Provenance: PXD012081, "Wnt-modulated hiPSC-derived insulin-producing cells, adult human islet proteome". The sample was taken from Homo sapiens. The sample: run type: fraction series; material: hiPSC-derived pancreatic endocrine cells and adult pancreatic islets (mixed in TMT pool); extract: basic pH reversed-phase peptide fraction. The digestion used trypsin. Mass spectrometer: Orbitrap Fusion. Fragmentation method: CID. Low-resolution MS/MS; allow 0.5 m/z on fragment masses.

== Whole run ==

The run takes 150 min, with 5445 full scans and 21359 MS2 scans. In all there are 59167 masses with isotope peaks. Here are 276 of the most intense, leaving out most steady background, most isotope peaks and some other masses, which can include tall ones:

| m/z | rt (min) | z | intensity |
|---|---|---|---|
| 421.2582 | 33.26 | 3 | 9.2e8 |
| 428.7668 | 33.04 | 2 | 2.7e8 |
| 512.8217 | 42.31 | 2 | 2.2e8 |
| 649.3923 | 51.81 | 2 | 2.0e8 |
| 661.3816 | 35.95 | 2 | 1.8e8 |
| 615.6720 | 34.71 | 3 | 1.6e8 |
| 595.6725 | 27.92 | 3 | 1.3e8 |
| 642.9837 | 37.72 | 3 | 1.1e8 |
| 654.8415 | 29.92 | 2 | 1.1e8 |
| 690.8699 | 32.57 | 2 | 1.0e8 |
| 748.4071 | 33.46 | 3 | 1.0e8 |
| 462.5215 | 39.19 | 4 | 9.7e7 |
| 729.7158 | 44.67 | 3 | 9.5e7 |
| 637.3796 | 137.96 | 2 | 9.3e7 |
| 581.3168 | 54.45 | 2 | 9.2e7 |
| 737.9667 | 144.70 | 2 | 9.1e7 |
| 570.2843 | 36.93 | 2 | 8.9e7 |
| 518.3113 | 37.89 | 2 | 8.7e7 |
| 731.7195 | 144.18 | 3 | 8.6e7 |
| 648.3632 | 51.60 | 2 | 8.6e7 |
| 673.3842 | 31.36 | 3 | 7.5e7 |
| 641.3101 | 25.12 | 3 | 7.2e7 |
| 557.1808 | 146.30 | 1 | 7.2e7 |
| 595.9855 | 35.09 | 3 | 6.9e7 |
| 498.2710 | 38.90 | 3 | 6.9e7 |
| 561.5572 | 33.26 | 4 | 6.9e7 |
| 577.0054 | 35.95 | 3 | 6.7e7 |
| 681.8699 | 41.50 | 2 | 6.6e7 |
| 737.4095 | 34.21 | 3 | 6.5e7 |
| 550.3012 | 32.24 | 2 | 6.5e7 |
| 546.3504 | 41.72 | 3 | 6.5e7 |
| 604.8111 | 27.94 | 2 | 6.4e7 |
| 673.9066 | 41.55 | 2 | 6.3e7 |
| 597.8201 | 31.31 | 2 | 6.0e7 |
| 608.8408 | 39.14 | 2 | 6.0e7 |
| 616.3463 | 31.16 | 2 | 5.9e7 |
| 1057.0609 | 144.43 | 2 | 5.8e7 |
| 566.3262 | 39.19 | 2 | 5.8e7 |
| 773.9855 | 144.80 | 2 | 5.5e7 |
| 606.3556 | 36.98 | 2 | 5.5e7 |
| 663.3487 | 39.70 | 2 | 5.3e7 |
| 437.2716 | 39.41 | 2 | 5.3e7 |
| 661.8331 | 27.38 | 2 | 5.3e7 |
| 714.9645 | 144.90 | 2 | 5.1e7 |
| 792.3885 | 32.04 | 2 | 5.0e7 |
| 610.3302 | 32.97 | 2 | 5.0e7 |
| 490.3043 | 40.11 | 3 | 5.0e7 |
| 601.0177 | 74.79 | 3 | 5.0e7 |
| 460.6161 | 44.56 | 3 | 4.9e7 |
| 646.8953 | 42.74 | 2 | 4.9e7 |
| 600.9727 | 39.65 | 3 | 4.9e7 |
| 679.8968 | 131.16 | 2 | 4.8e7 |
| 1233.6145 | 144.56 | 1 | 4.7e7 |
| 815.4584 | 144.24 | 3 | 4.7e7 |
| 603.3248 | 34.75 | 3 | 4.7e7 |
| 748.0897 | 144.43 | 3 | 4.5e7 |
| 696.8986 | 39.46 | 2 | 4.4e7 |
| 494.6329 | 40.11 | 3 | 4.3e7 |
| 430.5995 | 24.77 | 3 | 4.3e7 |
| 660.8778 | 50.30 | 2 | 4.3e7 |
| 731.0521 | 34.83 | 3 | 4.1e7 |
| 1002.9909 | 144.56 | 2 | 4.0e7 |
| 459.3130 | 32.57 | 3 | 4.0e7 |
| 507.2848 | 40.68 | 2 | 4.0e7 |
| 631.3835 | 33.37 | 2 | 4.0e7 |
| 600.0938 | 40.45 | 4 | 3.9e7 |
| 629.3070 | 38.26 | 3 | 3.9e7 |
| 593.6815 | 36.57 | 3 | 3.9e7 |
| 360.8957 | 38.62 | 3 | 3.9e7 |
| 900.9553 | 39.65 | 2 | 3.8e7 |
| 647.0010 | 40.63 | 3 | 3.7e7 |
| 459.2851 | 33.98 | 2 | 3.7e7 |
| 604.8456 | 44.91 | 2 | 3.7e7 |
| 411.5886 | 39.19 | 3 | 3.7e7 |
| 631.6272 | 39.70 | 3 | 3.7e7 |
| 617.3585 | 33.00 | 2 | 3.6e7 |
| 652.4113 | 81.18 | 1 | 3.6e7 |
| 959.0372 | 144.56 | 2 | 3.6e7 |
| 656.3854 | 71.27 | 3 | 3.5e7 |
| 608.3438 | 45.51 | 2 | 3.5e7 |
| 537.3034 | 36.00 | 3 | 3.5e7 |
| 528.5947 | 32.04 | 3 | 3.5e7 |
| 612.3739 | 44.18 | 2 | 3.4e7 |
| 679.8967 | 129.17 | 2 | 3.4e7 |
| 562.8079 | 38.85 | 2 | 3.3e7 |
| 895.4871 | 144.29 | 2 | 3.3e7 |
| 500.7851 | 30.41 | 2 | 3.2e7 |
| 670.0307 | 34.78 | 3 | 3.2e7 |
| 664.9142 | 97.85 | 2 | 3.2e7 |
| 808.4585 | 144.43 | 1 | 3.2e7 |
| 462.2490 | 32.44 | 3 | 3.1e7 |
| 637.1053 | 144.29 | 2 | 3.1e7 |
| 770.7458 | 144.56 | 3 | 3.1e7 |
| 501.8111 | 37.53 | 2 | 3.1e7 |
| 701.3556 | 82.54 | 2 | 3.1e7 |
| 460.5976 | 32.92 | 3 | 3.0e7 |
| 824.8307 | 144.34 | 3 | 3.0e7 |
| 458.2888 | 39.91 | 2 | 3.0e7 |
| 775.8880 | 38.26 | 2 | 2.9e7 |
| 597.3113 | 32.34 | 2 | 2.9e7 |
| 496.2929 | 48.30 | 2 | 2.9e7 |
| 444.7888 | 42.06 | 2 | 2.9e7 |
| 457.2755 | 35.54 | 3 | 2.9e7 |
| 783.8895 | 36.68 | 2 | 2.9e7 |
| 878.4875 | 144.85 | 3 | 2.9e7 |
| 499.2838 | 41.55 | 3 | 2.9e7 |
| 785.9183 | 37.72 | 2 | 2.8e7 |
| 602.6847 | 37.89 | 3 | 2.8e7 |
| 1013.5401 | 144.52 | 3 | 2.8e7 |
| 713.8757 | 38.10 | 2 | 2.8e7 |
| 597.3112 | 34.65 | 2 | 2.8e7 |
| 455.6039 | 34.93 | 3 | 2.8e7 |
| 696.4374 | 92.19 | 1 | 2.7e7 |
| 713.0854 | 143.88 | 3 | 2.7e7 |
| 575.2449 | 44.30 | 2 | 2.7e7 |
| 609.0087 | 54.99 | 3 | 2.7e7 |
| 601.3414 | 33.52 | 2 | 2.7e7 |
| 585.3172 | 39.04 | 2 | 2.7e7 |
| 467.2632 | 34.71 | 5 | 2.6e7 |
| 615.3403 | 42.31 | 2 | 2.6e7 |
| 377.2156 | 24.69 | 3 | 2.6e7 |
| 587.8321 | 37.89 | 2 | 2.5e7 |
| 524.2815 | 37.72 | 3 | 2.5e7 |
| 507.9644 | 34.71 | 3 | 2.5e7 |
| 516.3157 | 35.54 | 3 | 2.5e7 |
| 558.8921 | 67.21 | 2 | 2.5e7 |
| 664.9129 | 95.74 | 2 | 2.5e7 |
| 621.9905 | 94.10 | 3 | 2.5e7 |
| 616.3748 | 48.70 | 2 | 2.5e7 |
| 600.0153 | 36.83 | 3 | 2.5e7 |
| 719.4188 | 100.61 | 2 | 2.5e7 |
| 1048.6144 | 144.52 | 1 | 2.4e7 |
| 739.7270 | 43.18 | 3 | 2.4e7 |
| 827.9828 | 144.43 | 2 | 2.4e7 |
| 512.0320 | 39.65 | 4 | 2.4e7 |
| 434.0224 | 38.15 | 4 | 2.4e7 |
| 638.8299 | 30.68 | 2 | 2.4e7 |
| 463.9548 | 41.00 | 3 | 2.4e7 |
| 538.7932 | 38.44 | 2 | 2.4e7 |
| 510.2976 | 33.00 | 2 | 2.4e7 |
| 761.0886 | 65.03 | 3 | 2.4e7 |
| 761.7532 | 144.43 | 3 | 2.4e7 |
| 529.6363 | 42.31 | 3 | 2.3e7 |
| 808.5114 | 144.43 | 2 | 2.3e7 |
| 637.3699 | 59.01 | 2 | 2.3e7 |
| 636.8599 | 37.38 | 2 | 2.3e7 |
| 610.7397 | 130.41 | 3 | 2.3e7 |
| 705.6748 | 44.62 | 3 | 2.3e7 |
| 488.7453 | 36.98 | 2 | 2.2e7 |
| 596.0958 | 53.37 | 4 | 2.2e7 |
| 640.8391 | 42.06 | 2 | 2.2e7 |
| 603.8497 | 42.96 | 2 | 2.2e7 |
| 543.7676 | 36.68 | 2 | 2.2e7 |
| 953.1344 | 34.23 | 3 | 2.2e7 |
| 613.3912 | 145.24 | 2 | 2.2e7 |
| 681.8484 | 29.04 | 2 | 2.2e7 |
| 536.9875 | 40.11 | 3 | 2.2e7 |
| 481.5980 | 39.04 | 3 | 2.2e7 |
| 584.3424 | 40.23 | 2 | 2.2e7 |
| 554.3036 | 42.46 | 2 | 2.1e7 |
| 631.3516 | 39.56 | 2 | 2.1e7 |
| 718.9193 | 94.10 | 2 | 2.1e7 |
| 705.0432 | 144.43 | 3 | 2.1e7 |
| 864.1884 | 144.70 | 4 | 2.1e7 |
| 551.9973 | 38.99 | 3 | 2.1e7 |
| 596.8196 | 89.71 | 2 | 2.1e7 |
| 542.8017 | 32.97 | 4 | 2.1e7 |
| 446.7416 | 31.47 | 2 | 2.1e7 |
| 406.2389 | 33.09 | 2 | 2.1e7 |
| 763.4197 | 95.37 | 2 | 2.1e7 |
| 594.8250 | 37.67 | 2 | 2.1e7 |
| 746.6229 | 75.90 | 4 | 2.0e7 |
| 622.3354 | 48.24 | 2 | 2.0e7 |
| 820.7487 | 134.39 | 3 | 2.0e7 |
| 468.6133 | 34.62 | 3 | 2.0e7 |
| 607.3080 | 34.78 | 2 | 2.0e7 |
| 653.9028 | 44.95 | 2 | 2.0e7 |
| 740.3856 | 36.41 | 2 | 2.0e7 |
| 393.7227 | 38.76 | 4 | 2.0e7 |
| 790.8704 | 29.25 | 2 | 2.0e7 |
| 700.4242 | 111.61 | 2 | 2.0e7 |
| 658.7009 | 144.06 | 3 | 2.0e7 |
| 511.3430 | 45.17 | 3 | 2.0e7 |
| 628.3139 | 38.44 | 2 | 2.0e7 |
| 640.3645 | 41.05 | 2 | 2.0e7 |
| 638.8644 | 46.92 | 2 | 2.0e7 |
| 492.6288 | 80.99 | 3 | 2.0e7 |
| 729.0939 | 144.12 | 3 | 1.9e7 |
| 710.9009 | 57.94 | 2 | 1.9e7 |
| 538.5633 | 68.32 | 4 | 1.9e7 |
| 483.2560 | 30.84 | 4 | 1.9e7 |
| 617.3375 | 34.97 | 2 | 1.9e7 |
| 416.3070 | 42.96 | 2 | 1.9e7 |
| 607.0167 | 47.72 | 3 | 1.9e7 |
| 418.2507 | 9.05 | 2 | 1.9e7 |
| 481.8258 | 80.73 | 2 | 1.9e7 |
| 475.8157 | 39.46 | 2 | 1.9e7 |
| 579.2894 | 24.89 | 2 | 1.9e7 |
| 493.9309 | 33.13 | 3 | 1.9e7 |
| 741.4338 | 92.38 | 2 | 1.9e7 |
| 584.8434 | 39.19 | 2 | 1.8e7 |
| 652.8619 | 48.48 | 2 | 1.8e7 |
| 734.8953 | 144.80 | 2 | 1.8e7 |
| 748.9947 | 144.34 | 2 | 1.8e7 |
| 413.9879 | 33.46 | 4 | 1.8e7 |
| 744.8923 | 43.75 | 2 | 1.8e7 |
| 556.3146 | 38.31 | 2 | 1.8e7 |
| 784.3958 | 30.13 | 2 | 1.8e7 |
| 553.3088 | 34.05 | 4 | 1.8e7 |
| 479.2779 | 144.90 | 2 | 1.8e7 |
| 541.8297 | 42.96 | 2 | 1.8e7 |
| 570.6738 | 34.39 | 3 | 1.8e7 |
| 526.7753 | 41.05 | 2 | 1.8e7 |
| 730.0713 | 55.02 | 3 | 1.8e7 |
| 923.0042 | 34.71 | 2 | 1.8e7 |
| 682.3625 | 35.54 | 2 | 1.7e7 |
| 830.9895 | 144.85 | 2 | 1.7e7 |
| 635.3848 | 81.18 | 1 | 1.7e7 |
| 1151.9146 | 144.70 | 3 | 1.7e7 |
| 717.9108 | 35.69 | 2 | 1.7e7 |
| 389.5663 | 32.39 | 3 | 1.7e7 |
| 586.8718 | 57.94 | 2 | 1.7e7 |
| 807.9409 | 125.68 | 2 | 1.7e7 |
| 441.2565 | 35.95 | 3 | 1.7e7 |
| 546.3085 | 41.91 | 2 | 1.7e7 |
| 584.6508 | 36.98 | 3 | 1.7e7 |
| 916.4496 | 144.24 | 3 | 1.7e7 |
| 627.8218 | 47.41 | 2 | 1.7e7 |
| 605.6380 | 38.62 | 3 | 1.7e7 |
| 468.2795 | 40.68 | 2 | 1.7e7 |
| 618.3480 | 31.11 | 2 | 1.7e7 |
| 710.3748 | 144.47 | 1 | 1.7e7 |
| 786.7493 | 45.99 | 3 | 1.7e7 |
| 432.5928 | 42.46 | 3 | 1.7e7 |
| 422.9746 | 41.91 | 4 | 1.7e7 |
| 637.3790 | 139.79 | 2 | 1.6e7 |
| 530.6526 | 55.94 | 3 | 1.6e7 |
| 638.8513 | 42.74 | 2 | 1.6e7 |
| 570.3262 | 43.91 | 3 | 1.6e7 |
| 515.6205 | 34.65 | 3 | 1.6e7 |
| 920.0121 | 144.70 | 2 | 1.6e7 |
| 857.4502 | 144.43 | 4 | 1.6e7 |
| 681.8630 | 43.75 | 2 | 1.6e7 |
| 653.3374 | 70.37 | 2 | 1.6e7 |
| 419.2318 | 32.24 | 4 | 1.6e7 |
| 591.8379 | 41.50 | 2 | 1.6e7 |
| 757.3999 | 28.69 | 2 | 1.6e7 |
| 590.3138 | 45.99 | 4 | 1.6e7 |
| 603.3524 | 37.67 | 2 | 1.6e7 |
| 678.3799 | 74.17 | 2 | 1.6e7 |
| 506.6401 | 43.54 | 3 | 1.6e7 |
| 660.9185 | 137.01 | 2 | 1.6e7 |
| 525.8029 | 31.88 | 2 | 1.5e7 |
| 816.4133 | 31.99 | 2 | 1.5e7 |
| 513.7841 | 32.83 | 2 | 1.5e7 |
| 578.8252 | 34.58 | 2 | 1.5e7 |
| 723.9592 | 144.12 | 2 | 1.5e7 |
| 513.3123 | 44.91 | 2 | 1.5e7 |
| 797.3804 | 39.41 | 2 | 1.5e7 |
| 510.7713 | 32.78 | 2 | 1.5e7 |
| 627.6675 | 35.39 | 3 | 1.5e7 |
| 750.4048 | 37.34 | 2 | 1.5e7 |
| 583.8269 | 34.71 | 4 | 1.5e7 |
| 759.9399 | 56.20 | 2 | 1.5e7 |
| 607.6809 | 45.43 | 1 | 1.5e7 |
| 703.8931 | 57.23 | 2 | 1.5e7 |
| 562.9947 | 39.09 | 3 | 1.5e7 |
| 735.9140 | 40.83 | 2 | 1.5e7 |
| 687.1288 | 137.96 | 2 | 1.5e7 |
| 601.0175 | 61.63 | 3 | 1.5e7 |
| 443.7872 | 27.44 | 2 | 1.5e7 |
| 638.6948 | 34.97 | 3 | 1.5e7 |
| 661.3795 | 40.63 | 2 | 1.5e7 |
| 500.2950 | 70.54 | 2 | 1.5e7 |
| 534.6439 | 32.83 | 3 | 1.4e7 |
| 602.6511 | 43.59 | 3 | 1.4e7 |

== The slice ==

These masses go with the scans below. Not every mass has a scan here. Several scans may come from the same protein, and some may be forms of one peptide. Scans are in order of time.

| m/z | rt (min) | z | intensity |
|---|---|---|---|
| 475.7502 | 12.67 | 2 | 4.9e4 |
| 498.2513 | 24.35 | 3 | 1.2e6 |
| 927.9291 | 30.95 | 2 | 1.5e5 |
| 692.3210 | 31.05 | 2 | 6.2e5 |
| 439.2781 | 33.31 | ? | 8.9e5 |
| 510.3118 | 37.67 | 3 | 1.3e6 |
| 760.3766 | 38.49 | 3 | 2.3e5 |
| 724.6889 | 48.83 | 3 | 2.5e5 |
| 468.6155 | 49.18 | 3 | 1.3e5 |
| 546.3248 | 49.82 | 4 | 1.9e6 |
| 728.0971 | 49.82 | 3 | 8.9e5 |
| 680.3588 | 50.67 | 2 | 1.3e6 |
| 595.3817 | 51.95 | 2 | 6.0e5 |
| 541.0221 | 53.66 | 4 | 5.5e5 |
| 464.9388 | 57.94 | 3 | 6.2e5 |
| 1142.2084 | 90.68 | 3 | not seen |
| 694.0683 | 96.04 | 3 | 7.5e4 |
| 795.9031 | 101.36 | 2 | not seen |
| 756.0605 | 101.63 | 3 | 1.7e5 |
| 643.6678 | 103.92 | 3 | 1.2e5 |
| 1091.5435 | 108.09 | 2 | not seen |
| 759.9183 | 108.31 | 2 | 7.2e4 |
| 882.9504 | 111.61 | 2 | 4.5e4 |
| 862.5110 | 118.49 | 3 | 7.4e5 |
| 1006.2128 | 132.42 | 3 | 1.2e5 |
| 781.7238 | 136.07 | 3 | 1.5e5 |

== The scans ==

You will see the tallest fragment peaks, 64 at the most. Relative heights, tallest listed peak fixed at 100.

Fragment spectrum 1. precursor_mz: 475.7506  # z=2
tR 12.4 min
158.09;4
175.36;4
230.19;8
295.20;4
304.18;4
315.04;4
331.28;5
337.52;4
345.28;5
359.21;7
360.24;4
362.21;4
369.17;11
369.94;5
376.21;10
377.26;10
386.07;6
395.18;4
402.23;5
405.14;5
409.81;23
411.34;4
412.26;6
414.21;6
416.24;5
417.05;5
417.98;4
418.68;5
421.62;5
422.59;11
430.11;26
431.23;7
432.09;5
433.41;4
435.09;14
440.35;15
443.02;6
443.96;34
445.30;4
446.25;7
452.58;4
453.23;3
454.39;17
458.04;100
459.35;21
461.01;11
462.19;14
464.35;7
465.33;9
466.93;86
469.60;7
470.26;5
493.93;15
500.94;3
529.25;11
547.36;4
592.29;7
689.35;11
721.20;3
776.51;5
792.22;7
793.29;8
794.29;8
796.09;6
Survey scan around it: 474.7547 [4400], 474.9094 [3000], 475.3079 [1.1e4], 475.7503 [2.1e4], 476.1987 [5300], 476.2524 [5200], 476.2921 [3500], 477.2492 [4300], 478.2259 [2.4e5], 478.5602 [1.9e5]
Proposed sequence: [TMT6plex]-M[Oxidation]SPGASR
Assignment confidence: 0.50
Close rivals: [TMT6plex]-M[Oxidation]AGSPSR, probability 0.10
Identified fragments for the leading candidate:
  158.09 y1-NH3
  377.26 b1
  446.25 b2-H2O
  464.35 b2
  466.93 parent-H2O++
  470.26 y5-NH3
  689.35 b5
  776.51 b6

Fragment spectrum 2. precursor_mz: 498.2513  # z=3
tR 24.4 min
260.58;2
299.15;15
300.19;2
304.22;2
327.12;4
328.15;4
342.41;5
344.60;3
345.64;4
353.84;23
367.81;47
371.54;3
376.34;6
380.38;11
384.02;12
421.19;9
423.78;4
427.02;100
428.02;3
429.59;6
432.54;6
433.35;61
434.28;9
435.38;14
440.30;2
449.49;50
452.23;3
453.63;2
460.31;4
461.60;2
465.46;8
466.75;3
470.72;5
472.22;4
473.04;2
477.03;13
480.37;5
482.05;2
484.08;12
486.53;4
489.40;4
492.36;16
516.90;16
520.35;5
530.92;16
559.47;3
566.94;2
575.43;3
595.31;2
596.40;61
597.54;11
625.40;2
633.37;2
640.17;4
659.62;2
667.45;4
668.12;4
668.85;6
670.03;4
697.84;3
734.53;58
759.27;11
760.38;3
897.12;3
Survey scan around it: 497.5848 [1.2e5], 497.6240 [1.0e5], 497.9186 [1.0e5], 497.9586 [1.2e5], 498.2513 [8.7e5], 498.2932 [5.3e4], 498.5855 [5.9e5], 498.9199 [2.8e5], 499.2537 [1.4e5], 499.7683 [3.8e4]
Proposed sequence: [Acetyl]-GDERPHYYGK[TMT6plex]
Assignment confidence: 0.99
Close rivals: none found
Identified fragments:
  299.15 b5++
  367.81 b6++
  376.34 y1
  380.38 y4++
  384.02 y7+++
  427.02 y8+++
  433.35 y2
  434.28 y2 isotope
  449.49 b7++
  492.36 parent-H2O+++
  530.92 b8++
  559.47 b9++
  575.43 y7++
  596.40 y3
  597.54 y3 isotope
  734.53 b6
  759.27 y4
  760.38 y4 isotope

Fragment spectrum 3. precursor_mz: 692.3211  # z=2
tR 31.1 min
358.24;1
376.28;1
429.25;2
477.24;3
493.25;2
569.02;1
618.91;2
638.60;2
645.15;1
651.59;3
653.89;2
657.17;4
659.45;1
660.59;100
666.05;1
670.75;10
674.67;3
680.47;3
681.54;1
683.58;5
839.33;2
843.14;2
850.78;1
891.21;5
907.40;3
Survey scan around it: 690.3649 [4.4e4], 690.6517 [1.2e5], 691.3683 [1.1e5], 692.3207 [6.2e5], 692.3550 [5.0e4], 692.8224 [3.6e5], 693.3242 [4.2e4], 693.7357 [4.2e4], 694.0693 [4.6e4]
Proposed sequence: [TMT6plex]-QTWMDNM[Oxidation]GR
Assignment confidence: 0.45
Close rivals: [TMT6plex]-QTWM[Oxidation]DNMGR, probability 0.45
Identified fragments for the leading candidate:
  493.25 y4
  891.21 b5
  907.40 y7-H2O

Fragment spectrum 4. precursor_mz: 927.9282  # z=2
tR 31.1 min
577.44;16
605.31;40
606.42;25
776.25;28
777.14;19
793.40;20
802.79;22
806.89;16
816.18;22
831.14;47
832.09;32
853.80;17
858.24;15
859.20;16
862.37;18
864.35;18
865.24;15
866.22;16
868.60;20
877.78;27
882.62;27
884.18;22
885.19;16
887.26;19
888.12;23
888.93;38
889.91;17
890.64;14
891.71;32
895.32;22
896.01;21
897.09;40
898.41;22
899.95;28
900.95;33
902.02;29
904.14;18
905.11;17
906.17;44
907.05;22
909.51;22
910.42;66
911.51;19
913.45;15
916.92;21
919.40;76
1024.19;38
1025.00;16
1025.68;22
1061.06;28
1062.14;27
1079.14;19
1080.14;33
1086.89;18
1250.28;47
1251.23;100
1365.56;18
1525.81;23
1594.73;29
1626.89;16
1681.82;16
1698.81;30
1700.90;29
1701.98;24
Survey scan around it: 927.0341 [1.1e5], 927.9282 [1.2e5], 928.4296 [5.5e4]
Proposed sequence: [TMT6plex]-TC[Carbamidomethyl]NPETFPSSNESR
Assignment confidence: 0.90
Close rivals: none found
Identified fragments:
  605.31 b3
  776.25 y7
  831.14 b5
  832.09 b5 isotope
  904.14 a6
  1024.19 y9
  1025.00 y9 isotope
  1079.14 b7
  1250.28 y11

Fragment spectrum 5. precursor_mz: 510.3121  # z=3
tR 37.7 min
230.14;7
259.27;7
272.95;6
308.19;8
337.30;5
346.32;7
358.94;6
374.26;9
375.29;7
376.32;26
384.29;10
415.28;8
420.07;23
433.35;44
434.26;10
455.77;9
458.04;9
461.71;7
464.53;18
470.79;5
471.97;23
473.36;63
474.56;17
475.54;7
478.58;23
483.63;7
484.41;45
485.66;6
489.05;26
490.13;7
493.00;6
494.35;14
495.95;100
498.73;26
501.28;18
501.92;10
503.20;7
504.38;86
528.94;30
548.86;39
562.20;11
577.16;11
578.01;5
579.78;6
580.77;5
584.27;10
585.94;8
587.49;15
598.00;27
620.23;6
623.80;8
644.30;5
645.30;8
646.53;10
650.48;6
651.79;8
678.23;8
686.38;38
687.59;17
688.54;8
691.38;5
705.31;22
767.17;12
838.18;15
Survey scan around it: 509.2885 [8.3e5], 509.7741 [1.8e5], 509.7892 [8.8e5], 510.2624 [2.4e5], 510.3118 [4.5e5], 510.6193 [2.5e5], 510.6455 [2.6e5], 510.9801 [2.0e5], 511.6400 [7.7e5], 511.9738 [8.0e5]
Proposed sequence: [TMT6plex]-NRDTLINPK[TMT6plex]
Assignment confidence: 0.98
Close rivals: none found
Identified fragments:
  308.19 b3++
  358.94 b4++
  376.32 y1
  415.28 b5++
  458.04 y6++
  471.97 b6++
  473.36 y2
  474.56 y2 isotope
  504.38 parent-H2O+++
  528.94 b7++
  587.49 y3

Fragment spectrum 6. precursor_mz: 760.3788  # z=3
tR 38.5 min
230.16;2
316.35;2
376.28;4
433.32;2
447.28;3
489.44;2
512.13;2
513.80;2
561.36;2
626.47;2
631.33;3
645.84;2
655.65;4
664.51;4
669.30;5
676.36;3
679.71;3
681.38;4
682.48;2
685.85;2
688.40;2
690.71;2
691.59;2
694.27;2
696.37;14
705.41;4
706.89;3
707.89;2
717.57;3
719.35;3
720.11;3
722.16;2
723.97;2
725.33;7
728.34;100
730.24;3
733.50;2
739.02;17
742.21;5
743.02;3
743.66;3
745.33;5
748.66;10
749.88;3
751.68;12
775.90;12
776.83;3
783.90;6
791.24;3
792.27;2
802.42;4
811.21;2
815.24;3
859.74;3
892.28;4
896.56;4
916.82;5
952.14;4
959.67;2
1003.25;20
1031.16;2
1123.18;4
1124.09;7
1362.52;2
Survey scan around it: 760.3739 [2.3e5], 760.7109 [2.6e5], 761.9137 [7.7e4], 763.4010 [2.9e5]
Proposed sequence: [TMT6plex]-MYLSNNPNSHTDN[Deamidated]NAK[TMT6plex]
Assignment confidence: 0.65
Close rivals: [TMT6plex]-MYLSNNPNSHTDNN[Deamidated]AK[TMT6plex], probability 0.10
Identified fragments for the leading candidate:
  376.28 y1
  447.28 y2
  561.36 y3
  664.51 y10++
  676.36 y4
  694.27 b10++
  696.37 a4
  791.24 y5
  802.42 b12++
  892.28 y6
  916.82 b14++

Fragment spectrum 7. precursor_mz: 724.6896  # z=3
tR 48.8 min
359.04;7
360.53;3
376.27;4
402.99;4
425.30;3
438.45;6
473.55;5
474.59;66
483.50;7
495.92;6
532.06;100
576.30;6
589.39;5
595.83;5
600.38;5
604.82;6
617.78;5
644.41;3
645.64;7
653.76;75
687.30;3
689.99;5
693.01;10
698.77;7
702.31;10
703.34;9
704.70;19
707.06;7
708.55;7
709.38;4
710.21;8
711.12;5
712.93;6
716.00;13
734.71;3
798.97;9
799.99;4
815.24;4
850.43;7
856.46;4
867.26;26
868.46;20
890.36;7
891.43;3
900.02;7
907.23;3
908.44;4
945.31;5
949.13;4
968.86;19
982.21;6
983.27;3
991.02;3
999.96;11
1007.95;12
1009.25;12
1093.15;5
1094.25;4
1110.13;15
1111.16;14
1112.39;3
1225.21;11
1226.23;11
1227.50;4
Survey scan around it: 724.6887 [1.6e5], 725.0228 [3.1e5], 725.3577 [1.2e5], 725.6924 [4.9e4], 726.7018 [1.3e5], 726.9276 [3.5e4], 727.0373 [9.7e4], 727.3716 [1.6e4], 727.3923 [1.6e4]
Proposed sequence: [TMT6plex]-ERFGIDDQDYQNSVTR
Assignment confidence: 0.99
Close rivals: none found
Identified fragments:
  359.04 b1
  474.59 b6++
  532.06 b7++
  576.30 y5
  595.83 b8++
  653.76 b9++
  702.31 b4-NH3
  734.71 b10++
  798.97 b11++
  815.24 b5-NH3
  867.26 y7
  907.23 y15++
  982.21 y8
  983.27 y8 isotope
  999.96 b15++
  1110.13 y9
  1225.21 y10

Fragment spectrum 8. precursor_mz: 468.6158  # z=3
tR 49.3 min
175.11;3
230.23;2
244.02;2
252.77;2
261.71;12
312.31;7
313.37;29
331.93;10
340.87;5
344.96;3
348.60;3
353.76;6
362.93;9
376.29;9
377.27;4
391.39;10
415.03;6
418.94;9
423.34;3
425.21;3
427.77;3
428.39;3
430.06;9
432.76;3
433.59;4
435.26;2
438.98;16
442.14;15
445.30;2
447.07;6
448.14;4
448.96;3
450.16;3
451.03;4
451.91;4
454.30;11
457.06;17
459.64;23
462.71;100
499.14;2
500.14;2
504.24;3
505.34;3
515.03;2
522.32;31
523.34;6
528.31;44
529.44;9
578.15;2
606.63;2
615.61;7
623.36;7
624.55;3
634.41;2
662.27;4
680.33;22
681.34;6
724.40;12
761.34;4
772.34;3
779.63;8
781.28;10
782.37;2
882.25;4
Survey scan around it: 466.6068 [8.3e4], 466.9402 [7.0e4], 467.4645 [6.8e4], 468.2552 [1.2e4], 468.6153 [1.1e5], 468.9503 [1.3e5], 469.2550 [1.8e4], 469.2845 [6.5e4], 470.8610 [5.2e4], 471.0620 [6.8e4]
Proposed sequence: [TMT6plex]-ANLPVGTPIHR
Assignment confidence: 0.99
Close rivals: none found
Identified fragments:
  175.11 y1
  261.71 y4++
  313.37 b4++
  331.93 y6-H2O++
  340.87 y6++
  362.93 b5++
  391.39 b6++
  425.21 y3
  438.98 y8++
  442.14 b7++
  462.71 parent-H2O+++
  522.32 y4
  523.34 y4 isotope
  528.31 b3
  529.44 b3 isotope
  623.36 y5
  624.55 y5 isotope
  680.33 y6
  681.34 y6 isotope
  724.40 b5

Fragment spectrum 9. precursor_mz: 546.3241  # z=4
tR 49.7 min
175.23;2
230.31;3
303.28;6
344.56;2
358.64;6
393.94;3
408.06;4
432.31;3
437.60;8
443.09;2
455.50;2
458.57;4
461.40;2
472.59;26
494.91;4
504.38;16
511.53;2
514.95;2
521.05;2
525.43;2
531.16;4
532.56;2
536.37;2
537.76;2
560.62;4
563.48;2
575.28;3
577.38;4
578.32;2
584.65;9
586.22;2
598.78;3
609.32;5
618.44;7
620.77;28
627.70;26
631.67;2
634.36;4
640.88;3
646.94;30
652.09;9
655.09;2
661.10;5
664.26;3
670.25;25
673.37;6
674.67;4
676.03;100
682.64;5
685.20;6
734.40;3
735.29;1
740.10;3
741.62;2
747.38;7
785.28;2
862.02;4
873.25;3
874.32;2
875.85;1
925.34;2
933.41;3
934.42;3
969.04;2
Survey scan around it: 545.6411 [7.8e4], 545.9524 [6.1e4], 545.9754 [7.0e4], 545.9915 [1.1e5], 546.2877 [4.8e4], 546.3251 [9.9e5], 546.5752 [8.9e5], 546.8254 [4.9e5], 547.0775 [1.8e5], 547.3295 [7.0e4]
Proposed sequence: [TMT6plex]-QK[TMT6plex]VEPLRAELQEGAR
Assignment confidence: 0.99
Close rivals: none found
Identified fragments:
  303.28 y3
  432.31 y4
  437.60 y8++
  472.59 b4++
  504.38 b9+++
  521.05 b5++
  560.62 y5
  584.65 b11+++
  620.77 y11++
  627.70 b12+++
  670.25 b14+++
  676.03 y12-H2O++
  685.20 y12++

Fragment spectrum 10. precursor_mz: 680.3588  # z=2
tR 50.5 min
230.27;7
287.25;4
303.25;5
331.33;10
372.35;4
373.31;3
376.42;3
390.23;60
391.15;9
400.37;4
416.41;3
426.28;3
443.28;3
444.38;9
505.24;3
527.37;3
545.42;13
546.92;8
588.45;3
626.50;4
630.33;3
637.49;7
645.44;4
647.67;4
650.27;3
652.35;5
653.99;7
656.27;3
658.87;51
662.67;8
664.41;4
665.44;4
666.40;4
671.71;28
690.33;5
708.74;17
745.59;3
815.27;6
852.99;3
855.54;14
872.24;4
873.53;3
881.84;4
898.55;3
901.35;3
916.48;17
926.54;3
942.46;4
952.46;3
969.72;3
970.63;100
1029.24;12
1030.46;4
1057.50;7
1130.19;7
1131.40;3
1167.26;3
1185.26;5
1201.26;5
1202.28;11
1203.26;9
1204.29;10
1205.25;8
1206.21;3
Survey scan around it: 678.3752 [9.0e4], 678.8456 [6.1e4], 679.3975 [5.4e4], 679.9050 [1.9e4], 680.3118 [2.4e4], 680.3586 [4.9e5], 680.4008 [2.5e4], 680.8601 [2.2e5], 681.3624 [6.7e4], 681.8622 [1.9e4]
Proposed sequence: [TMT6plex]-TITYFDSQR
Assignment confidence: 0.99
Close rivals: none found
Identified fragments:
  331.33 b1
  372.35 y3-H2O
  390.23 y3
  391.15 y3 isotope
  416.41 a2
  426.28 b2-H2O
  444.38 b2
  505.24 y4
  527.37 b3-H2O
  545.42 b3
  652.35 y5
  671.71 parent-H2O++
  690.33 b4-H2O
  708.74 b4
  855.54 b5
  898.55 y7-H2O
  916.48 y7
  952.46 b6-H2O
  970.63 b6
  1057.50 b7

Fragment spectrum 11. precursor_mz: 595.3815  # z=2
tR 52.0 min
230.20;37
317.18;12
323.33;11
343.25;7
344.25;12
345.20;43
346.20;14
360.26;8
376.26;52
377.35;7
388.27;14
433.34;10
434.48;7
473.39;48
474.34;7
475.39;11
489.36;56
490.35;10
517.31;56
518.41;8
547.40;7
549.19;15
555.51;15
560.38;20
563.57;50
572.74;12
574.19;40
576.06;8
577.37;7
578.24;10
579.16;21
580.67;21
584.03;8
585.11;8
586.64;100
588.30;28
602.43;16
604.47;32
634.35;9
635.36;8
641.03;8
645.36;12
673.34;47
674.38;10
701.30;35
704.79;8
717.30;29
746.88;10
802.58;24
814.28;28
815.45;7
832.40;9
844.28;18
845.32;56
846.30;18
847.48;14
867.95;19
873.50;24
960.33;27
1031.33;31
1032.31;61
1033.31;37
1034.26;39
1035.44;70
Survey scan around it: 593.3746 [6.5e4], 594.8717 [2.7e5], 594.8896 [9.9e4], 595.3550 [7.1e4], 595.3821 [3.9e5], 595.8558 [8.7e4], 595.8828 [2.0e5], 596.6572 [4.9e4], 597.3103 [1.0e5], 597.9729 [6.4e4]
Proposed sequence: [TMT6plex]-SAEALLK[TMT6plex]
Assignment confidence: 0.55
Close rivals: [TMT6plex]-SAEAILK[TMT6plex], probability 0.45
Identified fragments for the leading candidate:
  317.18 b1
  360.26 a2
  376.26 y1
  377.35 y1 isotope
  388.27 b2
  489.36 y2
  490.35 y2 isotope
  517.31 b3
  518.41 b3 isotope
  586.64 parent-H2O++
  588.30 b4
  602.43 y3
  673.34 y4
  674.38 y4 isotope
  701.30 b5
  802.58 y5
  873.50 y6

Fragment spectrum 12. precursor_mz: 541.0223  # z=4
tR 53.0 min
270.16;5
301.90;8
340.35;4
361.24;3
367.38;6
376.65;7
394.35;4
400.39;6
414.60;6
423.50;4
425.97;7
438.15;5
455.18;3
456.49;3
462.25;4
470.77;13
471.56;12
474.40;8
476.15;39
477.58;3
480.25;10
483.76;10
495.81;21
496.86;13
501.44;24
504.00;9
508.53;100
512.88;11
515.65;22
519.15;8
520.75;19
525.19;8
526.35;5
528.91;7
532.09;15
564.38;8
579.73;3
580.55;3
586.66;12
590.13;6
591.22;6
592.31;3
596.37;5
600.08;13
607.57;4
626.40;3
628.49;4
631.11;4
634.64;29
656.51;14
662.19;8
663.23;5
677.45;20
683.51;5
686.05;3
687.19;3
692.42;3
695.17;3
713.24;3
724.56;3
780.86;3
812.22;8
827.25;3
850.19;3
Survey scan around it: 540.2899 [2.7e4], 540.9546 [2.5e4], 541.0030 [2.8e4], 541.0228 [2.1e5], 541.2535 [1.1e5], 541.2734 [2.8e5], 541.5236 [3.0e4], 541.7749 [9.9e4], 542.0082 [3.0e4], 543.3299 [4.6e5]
Proposed sequence: [TMT6plex]-RTDLC[Carbamidomethyl]DHALHISHDEL
Assignment confidence: 0.99
Close rivals: none found
Identified fragments:
  301.90 b3++
  483.76 b10+++
  495.81 b6++
  520.75 y13+++
  564.38 b7++
  586.66 y10++ or y15-H2O+++
  600.08 b8++ or y5
  656.51 b9++
  677.45 b15+++
  713.24 y6

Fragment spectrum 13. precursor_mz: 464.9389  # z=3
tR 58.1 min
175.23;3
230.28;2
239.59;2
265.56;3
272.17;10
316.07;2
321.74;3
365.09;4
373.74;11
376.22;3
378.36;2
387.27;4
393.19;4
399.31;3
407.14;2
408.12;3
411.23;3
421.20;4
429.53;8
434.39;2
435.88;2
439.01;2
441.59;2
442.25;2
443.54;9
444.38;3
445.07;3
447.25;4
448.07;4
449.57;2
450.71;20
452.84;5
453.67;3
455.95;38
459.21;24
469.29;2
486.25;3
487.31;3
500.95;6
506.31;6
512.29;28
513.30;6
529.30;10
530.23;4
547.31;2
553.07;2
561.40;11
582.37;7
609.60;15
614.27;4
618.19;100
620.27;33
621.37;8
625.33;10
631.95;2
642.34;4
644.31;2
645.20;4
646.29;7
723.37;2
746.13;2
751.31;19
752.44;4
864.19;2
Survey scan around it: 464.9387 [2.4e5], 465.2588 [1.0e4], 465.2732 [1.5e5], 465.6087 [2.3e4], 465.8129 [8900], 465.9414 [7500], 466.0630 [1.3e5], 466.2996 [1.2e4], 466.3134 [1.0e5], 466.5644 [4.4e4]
Proposed sequence: [TMT6plex]-YINMLTRPR
Assignment confidence: 0.99
Close rivals: none found
Identified fragments:
  175.23 y1
  272.17 y2
  321.74 y5++
  376.22 b4++
  387.27 y6++
  393.19 b1
  411.23 y3-NH3
  459.21 parent-H2O+++
  500.95 y8++
  506.31 b2
  512.29 y4-NH3
  513.30 y4-NH3 isotope
  529.30 y4
  530.23 y4 isotope
  561.40 b7++
  609.60 b8++
  620.27 b3
  621.37 b3 isotope
  625.33 y5-NH3
  642.34 y5
  751.31 b4
  752.44 b4 isotope

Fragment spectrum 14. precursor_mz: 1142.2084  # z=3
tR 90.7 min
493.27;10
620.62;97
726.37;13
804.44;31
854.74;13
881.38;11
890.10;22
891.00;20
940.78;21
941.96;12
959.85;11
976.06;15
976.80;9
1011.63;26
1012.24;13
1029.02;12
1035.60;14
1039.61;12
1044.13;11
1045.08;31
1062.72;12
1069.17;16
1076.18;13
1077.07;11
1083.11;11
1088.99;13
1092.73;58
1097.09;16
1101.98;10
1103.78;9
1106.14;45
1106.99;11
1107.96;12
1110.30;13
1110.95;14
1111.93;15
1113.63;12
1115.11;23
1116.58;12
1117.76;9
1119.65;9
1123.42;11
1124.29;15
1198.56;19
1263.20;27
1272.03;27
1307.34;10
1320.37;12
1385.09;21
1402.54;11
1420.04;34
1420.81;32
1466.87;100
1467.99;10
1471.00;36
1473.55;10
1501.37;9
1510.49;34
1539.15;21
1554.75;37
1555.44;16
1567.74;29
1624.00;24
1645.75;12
Proposed sequence: [TMT6plex]-SPATPQAK[TMT6plex]PDGVTATAADEEEDEYSGGLC[Carbamidomethyl]
Assignment confidence: 0.99
Close rivals: none found
Identified fragments:
  493.27 y5
  620.62 b8++
  726.37 b10++
  804.44 b12++
  976.80 b16++
  1012.24 b17++
  1198.56 b20++
  1263.20 b21++ or y22-H2O++
  1272.03 y22++
  1385.09 b23++
  1402.54 y12
  1420.04 y25++
  1466.87 b24++
  1471.00 y26++
  1473.55 y13
  1501.37 b25-H2O++
  1510.49 b25++
  1539.15 b26++
  1554.75 y28++
  1567.74 b27++
  1624.00 b28++
  1645.75 y15

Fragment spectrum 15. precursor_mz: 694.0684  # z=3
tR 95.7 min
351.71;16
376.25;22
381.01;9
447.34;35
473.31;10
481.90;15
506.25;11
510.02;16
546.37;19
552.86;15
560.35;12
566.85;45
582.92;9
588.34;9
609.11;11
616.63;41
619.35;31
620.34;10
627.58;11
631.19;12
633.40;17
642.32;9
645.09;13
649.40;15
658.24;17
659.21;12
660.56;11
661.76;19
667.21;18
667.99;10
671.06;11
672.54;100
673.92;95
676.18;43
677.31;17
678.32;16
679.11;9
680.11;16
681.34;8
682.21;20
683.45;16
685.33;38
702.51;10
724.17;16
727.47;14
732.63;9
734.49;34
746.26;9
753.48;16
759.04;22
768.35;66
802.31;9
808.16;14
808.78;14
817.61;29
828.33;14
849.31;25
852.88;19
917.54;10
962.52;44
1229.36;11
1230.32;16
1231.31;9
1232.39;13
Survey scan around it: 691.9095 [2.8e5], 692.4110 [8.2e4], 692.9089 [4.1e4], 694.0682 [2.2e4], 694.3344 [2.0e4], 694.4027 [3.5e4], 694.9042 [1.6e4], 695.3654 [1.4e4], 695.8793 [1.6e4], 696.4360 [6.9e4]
Proposed sequence: [TMT6plex]-K[TMT6plex]DMEGLVDTSVAK[TMT6plex]
Assignment confidence: 0.99
Close rivals: none found
Identified fragments:
  351.71 b2++
  376.25 y1
  447.34 y2
  481.90 b4++
  546.37 y3
  566.85 b6++
  616.63 b7++
  633.40 y4
  673.92 b8++
  702.51 b2
  734.49 y5
  759.04 b10-H2O++
  768.35 b10++
  817.61 b11++
  852.88 b12++
  962.52 b4

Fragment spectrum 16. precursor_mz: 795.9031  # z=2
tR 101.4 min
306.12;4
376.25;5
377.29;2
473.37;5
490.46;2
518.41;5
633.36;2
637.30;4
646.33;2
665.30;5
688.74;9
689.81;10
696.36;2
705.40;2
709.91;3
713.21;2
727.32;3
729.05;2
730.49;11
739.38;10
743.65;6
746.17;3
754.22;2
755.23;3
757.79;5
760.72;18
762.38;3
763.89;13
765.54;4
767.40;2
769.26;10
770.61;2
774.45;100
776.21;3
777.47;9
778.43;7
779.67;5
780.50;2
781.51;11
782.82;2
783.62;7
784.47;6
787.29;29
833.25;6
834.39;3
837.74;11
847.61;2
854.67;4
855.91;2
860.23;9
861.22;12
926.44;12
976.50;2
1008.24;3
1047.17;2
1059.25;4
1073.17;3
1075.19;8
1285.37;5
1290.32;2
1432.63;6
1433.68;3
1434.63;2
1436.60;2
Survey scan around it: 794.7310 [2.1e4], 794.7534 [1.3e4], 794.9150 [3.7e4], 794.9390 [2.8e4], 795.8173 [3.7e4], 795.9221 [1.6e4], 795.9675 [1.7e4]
Proposed sequence: [TMT6plex]-AGC[Carbamidomethyl]FPVPTPEMR
Assignment confidence: 0.99
Close rivals: none found
Identified fragments:
  306.12 y2
  518.41 b3
  633.36 y5
  637.30 a4
  665.30 b4
  713.21 y6-NH3
  730.49 y6
  762.38 b5
  861.22 b6
  926.44 y8

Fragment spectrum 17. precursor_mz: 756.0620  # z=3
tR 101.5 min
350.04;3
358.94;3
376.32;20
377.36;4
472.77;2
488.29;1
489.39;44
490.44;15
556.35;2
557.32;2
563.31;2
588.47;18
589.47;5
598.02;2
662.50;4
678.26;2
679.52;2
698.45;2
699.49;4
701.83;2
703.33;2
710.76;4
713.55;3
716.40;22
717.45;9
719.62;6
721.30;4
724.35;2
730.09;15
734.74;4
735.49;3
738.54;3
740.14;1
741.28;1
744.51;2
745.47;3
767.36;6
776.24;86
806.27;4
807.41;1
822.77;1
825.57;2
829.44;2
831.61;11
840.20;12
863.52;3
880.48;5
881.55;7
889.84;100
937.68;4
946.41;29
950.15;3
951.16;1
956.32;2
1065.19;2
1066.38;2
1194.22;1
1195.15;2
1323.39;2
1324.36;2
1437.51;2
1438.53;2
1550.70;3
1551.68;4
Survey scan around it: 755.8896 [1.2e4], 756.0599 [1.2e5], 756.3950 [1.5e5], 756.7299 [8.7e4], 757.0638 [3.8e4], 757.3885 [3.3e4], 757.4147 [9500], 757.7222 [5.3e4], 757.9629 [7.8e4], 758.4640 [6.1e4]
Proposed sequence: [TMT6plex]-GEFDQGSDEENIQVLK[TMT6plex]
Assignment confidence: 0.99
Close rivals: none found
Identified fragments:
  358.94 y4++
  376.32 y1
  377.36 y1 isotope
  489.39 y2
  490.44 y2 isotope
  563.31 b3
  588.47 y3
  589.47 y3 isotope
  598.02 b9++
  662.50 b10++
  678.26 b4
  698.45 y4-H2O
  699.49 y4-NH3
  716.40 y4
  717.45 y4 isotope
  776.24 b12++
  806.27 b5
  807.41 b5 isotope
  840.20 b13++
  863.52 b6
  880.48 b14-H2O++
  889.84 b14++
  946.41 b15++
  1437.51 b11
  1438.53 b11 isotope
  1550.70 b12

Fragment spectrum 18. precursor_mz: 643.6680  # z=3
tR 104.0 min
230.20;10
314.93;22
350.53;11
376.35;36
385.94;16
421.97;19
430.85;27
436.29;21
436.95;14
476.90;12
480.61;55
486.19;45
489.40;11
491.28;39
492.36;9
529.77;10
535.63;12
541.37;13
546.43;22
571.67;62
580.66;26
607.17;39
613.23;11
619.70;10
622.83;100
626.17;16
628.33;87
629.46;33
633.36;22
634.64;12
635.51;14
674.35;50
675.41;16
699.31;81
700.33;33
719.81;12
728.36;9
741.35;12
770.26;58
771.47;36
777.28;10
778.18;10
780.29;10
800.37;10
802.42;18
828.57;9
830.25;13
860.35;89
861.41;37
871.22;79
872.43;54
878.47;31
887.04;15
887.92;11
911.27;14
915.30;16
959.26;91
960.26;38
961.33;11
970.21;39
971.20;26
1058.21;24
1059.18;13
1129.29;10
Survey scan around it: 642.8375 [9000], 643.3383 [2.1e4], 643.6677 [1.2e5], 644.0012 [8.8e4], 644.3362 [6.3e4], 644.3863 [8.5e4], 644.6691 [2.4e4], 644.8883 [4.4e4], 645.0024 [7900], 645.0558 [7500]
Proposed sequence: [TMT6plex]-ISEDWVVTAAHC[Carbamidomethyl]GVR
Assignment confidence: 0.99
Close rivals: none found
Identified fragments:
  385.94 y7++
  436.29 y8++
  486.19 y9++
  491.28 y4
  492.36 y4 isotope
  529.77 b7++ or y14+++
  535.63 y10++
  580.66 b8++
  628.33 y5 or y11++
  674.35 b4
  675.41 b4 isotope
  699.31 y6
  700.33 y6 isotope
  719.81 b11++
  770.26 y7
  800.37 b12++
  828.57 b13++
  860.35 b5
  861.41 b5 isotope
  871.22 y8
  959.26 b6
  960.26 b6 isotope
  970.21 y9
  971.20 y9 isotope

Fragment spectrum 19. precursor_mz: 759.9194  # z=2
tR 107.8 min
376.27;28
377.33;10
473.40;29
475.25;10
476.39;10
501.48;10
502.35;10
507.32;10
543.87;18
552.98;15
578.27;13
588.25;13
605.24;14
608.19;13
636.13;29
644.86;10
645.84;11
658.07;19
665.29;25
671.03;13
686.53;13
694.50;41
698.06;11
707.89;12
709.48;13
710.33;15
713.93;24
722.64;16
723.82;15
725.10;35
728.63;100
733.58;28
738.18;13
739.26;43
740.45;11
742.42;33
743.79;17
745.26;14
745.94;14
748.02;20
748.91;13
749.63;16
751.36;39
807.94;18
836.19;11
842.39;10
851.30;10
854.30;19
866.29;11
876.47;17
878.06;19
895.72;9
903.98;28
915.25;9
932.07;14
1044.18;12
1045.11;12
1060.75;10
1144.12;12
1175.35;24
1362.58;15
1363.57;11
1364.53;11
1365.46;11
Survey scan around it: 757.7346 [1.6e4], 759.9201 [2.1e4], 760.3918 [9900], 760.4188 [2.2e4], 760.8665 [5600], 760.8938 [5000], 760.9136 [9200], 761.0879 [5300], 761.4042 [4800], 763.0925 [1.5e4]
Proposed sequence: [TMT6plex]-DMEYYLVK[TMT6plex]
Assignment confidence: 0.90
Close rivals: none found
Identified fragments:
  376.27 y1
  475.25 y2
  476.39 b2
  605.24 b3

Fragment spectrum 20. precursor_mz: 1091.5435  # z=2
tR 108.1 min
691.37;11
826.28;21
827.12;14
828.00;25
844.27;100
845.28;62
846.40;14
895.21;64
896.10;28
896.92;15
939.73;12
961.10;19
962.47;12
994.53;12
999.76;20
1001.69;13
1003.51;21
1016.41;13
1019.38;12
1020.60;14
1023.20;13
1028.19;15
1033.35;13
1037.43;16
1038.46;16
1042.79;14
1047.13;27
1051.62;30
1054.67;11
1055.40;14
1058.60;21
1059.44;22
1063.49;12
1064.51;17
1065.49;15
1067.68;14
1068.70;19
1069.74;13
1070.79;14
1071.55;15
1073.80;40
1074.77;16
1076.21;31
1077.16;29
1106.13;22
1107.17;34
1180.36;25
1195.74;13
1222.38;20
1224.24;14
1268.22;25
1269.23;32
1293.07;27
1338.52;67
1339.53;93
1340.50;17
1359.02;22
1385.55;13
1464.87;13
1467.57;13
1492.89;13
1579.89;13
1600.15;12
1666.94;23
Proposed sequence: no confident match

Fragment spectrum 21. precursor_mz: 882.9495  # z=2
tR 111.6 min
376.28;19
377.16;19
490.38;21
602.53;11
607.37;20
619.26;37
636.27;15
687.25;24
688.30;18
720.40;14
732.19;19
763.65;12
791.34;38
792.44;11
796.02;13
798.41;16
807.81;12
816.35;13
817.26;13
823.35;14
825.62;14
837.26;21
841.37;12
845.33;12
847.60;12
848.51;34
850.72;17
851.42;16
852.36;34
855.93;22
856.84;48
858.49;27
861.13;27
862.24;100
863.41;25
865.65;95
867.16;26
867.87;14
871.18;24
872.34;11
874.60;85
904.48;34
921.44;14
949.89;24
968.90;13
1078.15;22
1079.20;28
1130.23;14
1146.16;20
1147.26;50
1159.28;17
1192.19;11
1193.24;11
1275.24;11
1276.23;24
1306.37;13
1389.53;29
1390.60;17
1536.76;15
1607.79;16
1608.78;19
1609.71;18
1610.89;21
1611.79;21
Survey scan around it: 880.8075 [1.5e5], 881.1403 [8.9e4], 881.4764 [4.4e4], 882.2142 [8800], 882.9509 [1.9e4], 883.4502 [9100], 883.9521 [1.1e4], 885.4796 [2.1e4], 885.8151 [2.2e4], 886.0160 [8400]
Proposed sequence: [TMT6plex]-FIEGC[Carbamidomethyl]LENLGNNR
Assignment confidence: 0.99
Close rivals: none found
Identified fragments:
  377.16 b1
  490.38 b2
  619.26 b3
  687.25 y6
  816.35 y7
  1275.24 y11

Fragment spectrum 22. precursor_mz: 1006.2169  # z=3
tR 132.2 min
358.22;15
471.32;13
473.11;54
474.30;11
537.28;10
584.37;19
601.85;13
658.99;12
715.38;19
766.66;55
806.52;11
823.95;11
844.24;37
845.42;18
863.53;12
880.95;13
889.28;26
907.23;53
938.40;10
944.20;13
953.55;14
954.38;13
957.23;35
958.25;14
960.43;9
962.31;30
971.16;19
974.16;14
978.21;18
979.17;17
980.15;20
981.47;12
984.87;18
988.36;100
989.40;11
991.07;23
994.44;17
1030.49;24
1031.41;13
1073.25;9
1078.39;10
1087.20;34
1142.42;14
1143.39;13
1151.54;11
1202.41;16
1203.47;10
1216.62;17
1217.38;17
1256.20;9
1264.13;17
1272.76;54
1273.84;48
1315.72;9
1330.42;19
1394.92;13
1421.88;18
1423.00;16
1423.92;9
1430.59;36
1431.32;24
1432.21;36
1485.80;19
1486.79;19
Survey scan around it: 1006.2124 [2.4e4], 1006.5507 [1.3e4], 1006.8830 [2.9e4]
Proposed sequence: [TMT6plex]-QLLMELGQNNDSEIEENK[TMT6plex]PK[TMT6plex]
Assignment confidence: 0.99
Close rivals: none found
Identified fragments:
  471.32 b2
  473.11 y2
  474.30 y2 isotope
  537.28 y5++
  584.37 b3
  601.85 y6++
  715.38 b4
  766.66 y9++
  823.95 y10++
  844.24 b5
  845.42 b5 isotope
  880.95 y11++
  938.40 y12++
  957.23 b6
  958.25 b6 isotope
  1030.49 y14++
  1087.20 y15++
  1151.54 y16++
  1202.41 y6
  1203.47 y6 isotope
  1272.76 b18++
  1315.72 y7
  1330.42 y19++
  1485.80 b11
  1486.79 b11 isotope

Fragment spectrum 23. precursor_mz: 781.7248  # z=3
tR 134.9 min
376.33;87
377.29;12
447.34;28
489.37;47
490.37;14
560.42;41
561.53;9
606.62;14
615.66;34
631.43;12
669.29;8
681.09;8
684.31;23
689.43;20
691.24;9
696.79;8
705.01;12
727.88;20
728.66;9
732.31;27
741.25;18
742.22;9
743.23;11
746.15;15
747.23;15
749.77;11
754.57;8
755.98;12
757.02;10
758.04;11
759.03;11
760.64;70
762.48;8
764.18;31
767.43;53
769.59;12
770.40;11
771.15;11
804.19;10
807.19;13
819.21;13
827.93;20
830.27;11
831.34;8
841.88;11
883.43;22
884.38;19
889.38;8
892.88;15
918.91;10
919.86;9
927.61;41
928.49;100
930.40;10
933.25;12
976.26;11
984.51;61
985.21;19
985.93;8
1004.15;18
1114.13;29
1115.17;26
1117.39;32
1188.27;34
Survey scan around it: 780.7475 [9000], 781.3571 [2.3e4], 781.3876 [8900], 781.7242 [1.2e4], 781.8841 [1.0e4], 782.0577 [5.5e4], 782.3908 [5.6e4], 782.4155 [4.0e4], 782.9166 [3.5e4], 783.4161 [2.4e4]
Proposed sequence: [Acetyl]-MERPQPDSMPQDLSEALK[TMT6plex]
Assignment confidence: 0.99
Close rivals: none found
Identified fragments:
  376.33 y1
  377.29 y1 isotope
  489.37 y2
  490.37 y2 isotope
  560.42 y3
  561.53 y3 isotope
  615.66 y9++
  681.09 y10++ or y16+++
  684.31 b5
  689.43 y4
  727.88 b12++
  827.93 b14++
  883.43 b15-H2O++
  892.88 b15++
  918.91 b16-H2O++
  927.61 b16++
  984.51 b17++

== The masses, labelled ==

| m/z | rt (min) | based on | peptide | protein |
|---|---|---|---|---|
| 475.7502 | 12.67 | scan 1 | [TMT6plex]-M[Oxidation]SPGASR (uncertain) | - |
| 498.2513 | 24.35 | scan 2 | [Acetyl]-GDERPHYYGK[TMT6plex] | SLC44A2 |
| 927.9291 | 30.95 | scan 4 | [TMT6plex]-TC[Carbamidomethyl]NPETFPSSNESR | SLC44A2 |
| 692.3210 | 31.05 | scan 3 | [TMT6plex]-QTWMDNM[Oxidation]GR (site uncertain) | TOP2A |
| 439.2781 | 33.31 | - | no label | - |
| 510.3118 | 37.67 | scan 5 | [TMT6plex]-NRDTLINPK[TMT6plex] | TRPM4 |
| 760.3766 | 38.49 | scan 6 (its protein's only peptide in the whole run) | [TMT6plex]-MYLSNNPNSHTDN[Deamidated]NAK[TMT6plex] (uncertain) | TFAP2A, if the peptide is right (rests on one peptide) |
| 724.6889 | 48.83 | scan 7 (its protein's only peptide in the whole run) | [TMT6plex]-ERFGIDDQDYQNSVTR | PIP4K2B (rests on one peptide) |
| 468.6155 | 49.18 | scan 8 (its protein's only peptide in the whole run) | [TMT6plex]-ANLPVGTPIHR | SLC18A3 (rests on one peptide) |
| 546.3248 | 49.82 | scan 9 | [TMT6plex]-QK[TMT6plex]VEPLRAELQEGAR | APOA1 |
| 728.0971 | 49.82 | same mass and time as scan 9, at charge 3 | [TMT6plex]-QK[TMT6plex]VEPLRAELQEGAR | APOA1 |
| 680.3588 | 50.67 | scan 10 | [TMT6plex]-TITYFDSQR | SENP3 |
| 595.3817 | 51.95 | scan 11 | [TMT6plex]-SAEALLK[TMT6plex] (I or L uncertain) | SPTAN1 (or a close relative) |
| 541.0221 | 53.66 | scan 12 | [TMT6plex]-RTDLC[Carbamidomethyl]DHALHISHDEL | CNPY2 |
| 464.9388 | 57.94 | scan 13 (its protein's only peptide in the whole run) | [TMT6plex]-YINMLTRPR | PPY (rests on one peptide) |
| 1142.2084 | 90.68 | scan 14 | [TMT6plex]-SPATPQAK[TMT6plex]PDGVTATAADEEEDEYSGGLC[Carbamidomethyl] | NAPG |
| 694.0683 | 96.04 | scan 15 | [TMT6plex]-K[TMT6plex]DMEGLVDTSVAK[TMT6plex] | TSC2 |
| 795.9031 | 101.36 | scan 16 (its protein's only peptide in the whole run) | [TMT6plex]-AGC[Carbamidomethyl]FPVPTPEMR | TCAF2 (rests on one peptide) |
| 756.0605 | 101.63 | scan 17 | [TMT6plex]-GEFDQGSDEENIQVLK[TMT6plex] | CTRB2 (or a close relative) |
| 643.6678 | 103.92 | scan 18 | [TMT6plex]-ISEDWVVTAAHC[Carbamidomethyl]GVR | CTRB2 (or a close relative) |
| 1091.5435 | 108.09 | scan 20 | no label | - |
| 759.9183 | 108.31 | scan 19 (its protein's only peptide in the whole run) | [TMT6plex]-DMEYYLVK[TMT6plex] | SUV39H2 (rests on one peptide) |
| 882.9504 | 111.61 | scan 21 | [TMT6plex]-FIEGC[Carbamidomethyl]LENLGNNR | USP34 |
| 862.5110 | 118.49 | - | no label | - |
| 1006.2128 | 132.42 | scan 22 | [TMT6plex]-QLLMELGQNNDSEIEENK[TMT6plex]PK[TMT6plex] | PPIP5K2 |
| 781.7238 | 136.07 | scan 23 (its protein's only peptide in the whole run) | [Acetyl]-MERPQPDSMPQDLSEALK[TMT6plex] | HMOX1 (rests on one peptide) |

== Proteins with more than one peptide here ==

- Scans 2 and 4: 2 peptides of Choline transporter-like protein 2 (SLC44A2, Q8IWA5). These scans cover residues 2-11 and 407-420 of its 706 residues.
- Scans 17 and 18: 2 peptides of Chymotrypsinogen B2 (CTRB2, Q6GPI1). These scans cover residues 65-79 and 87-102 of its 263 residues. Each could also come from a close relative.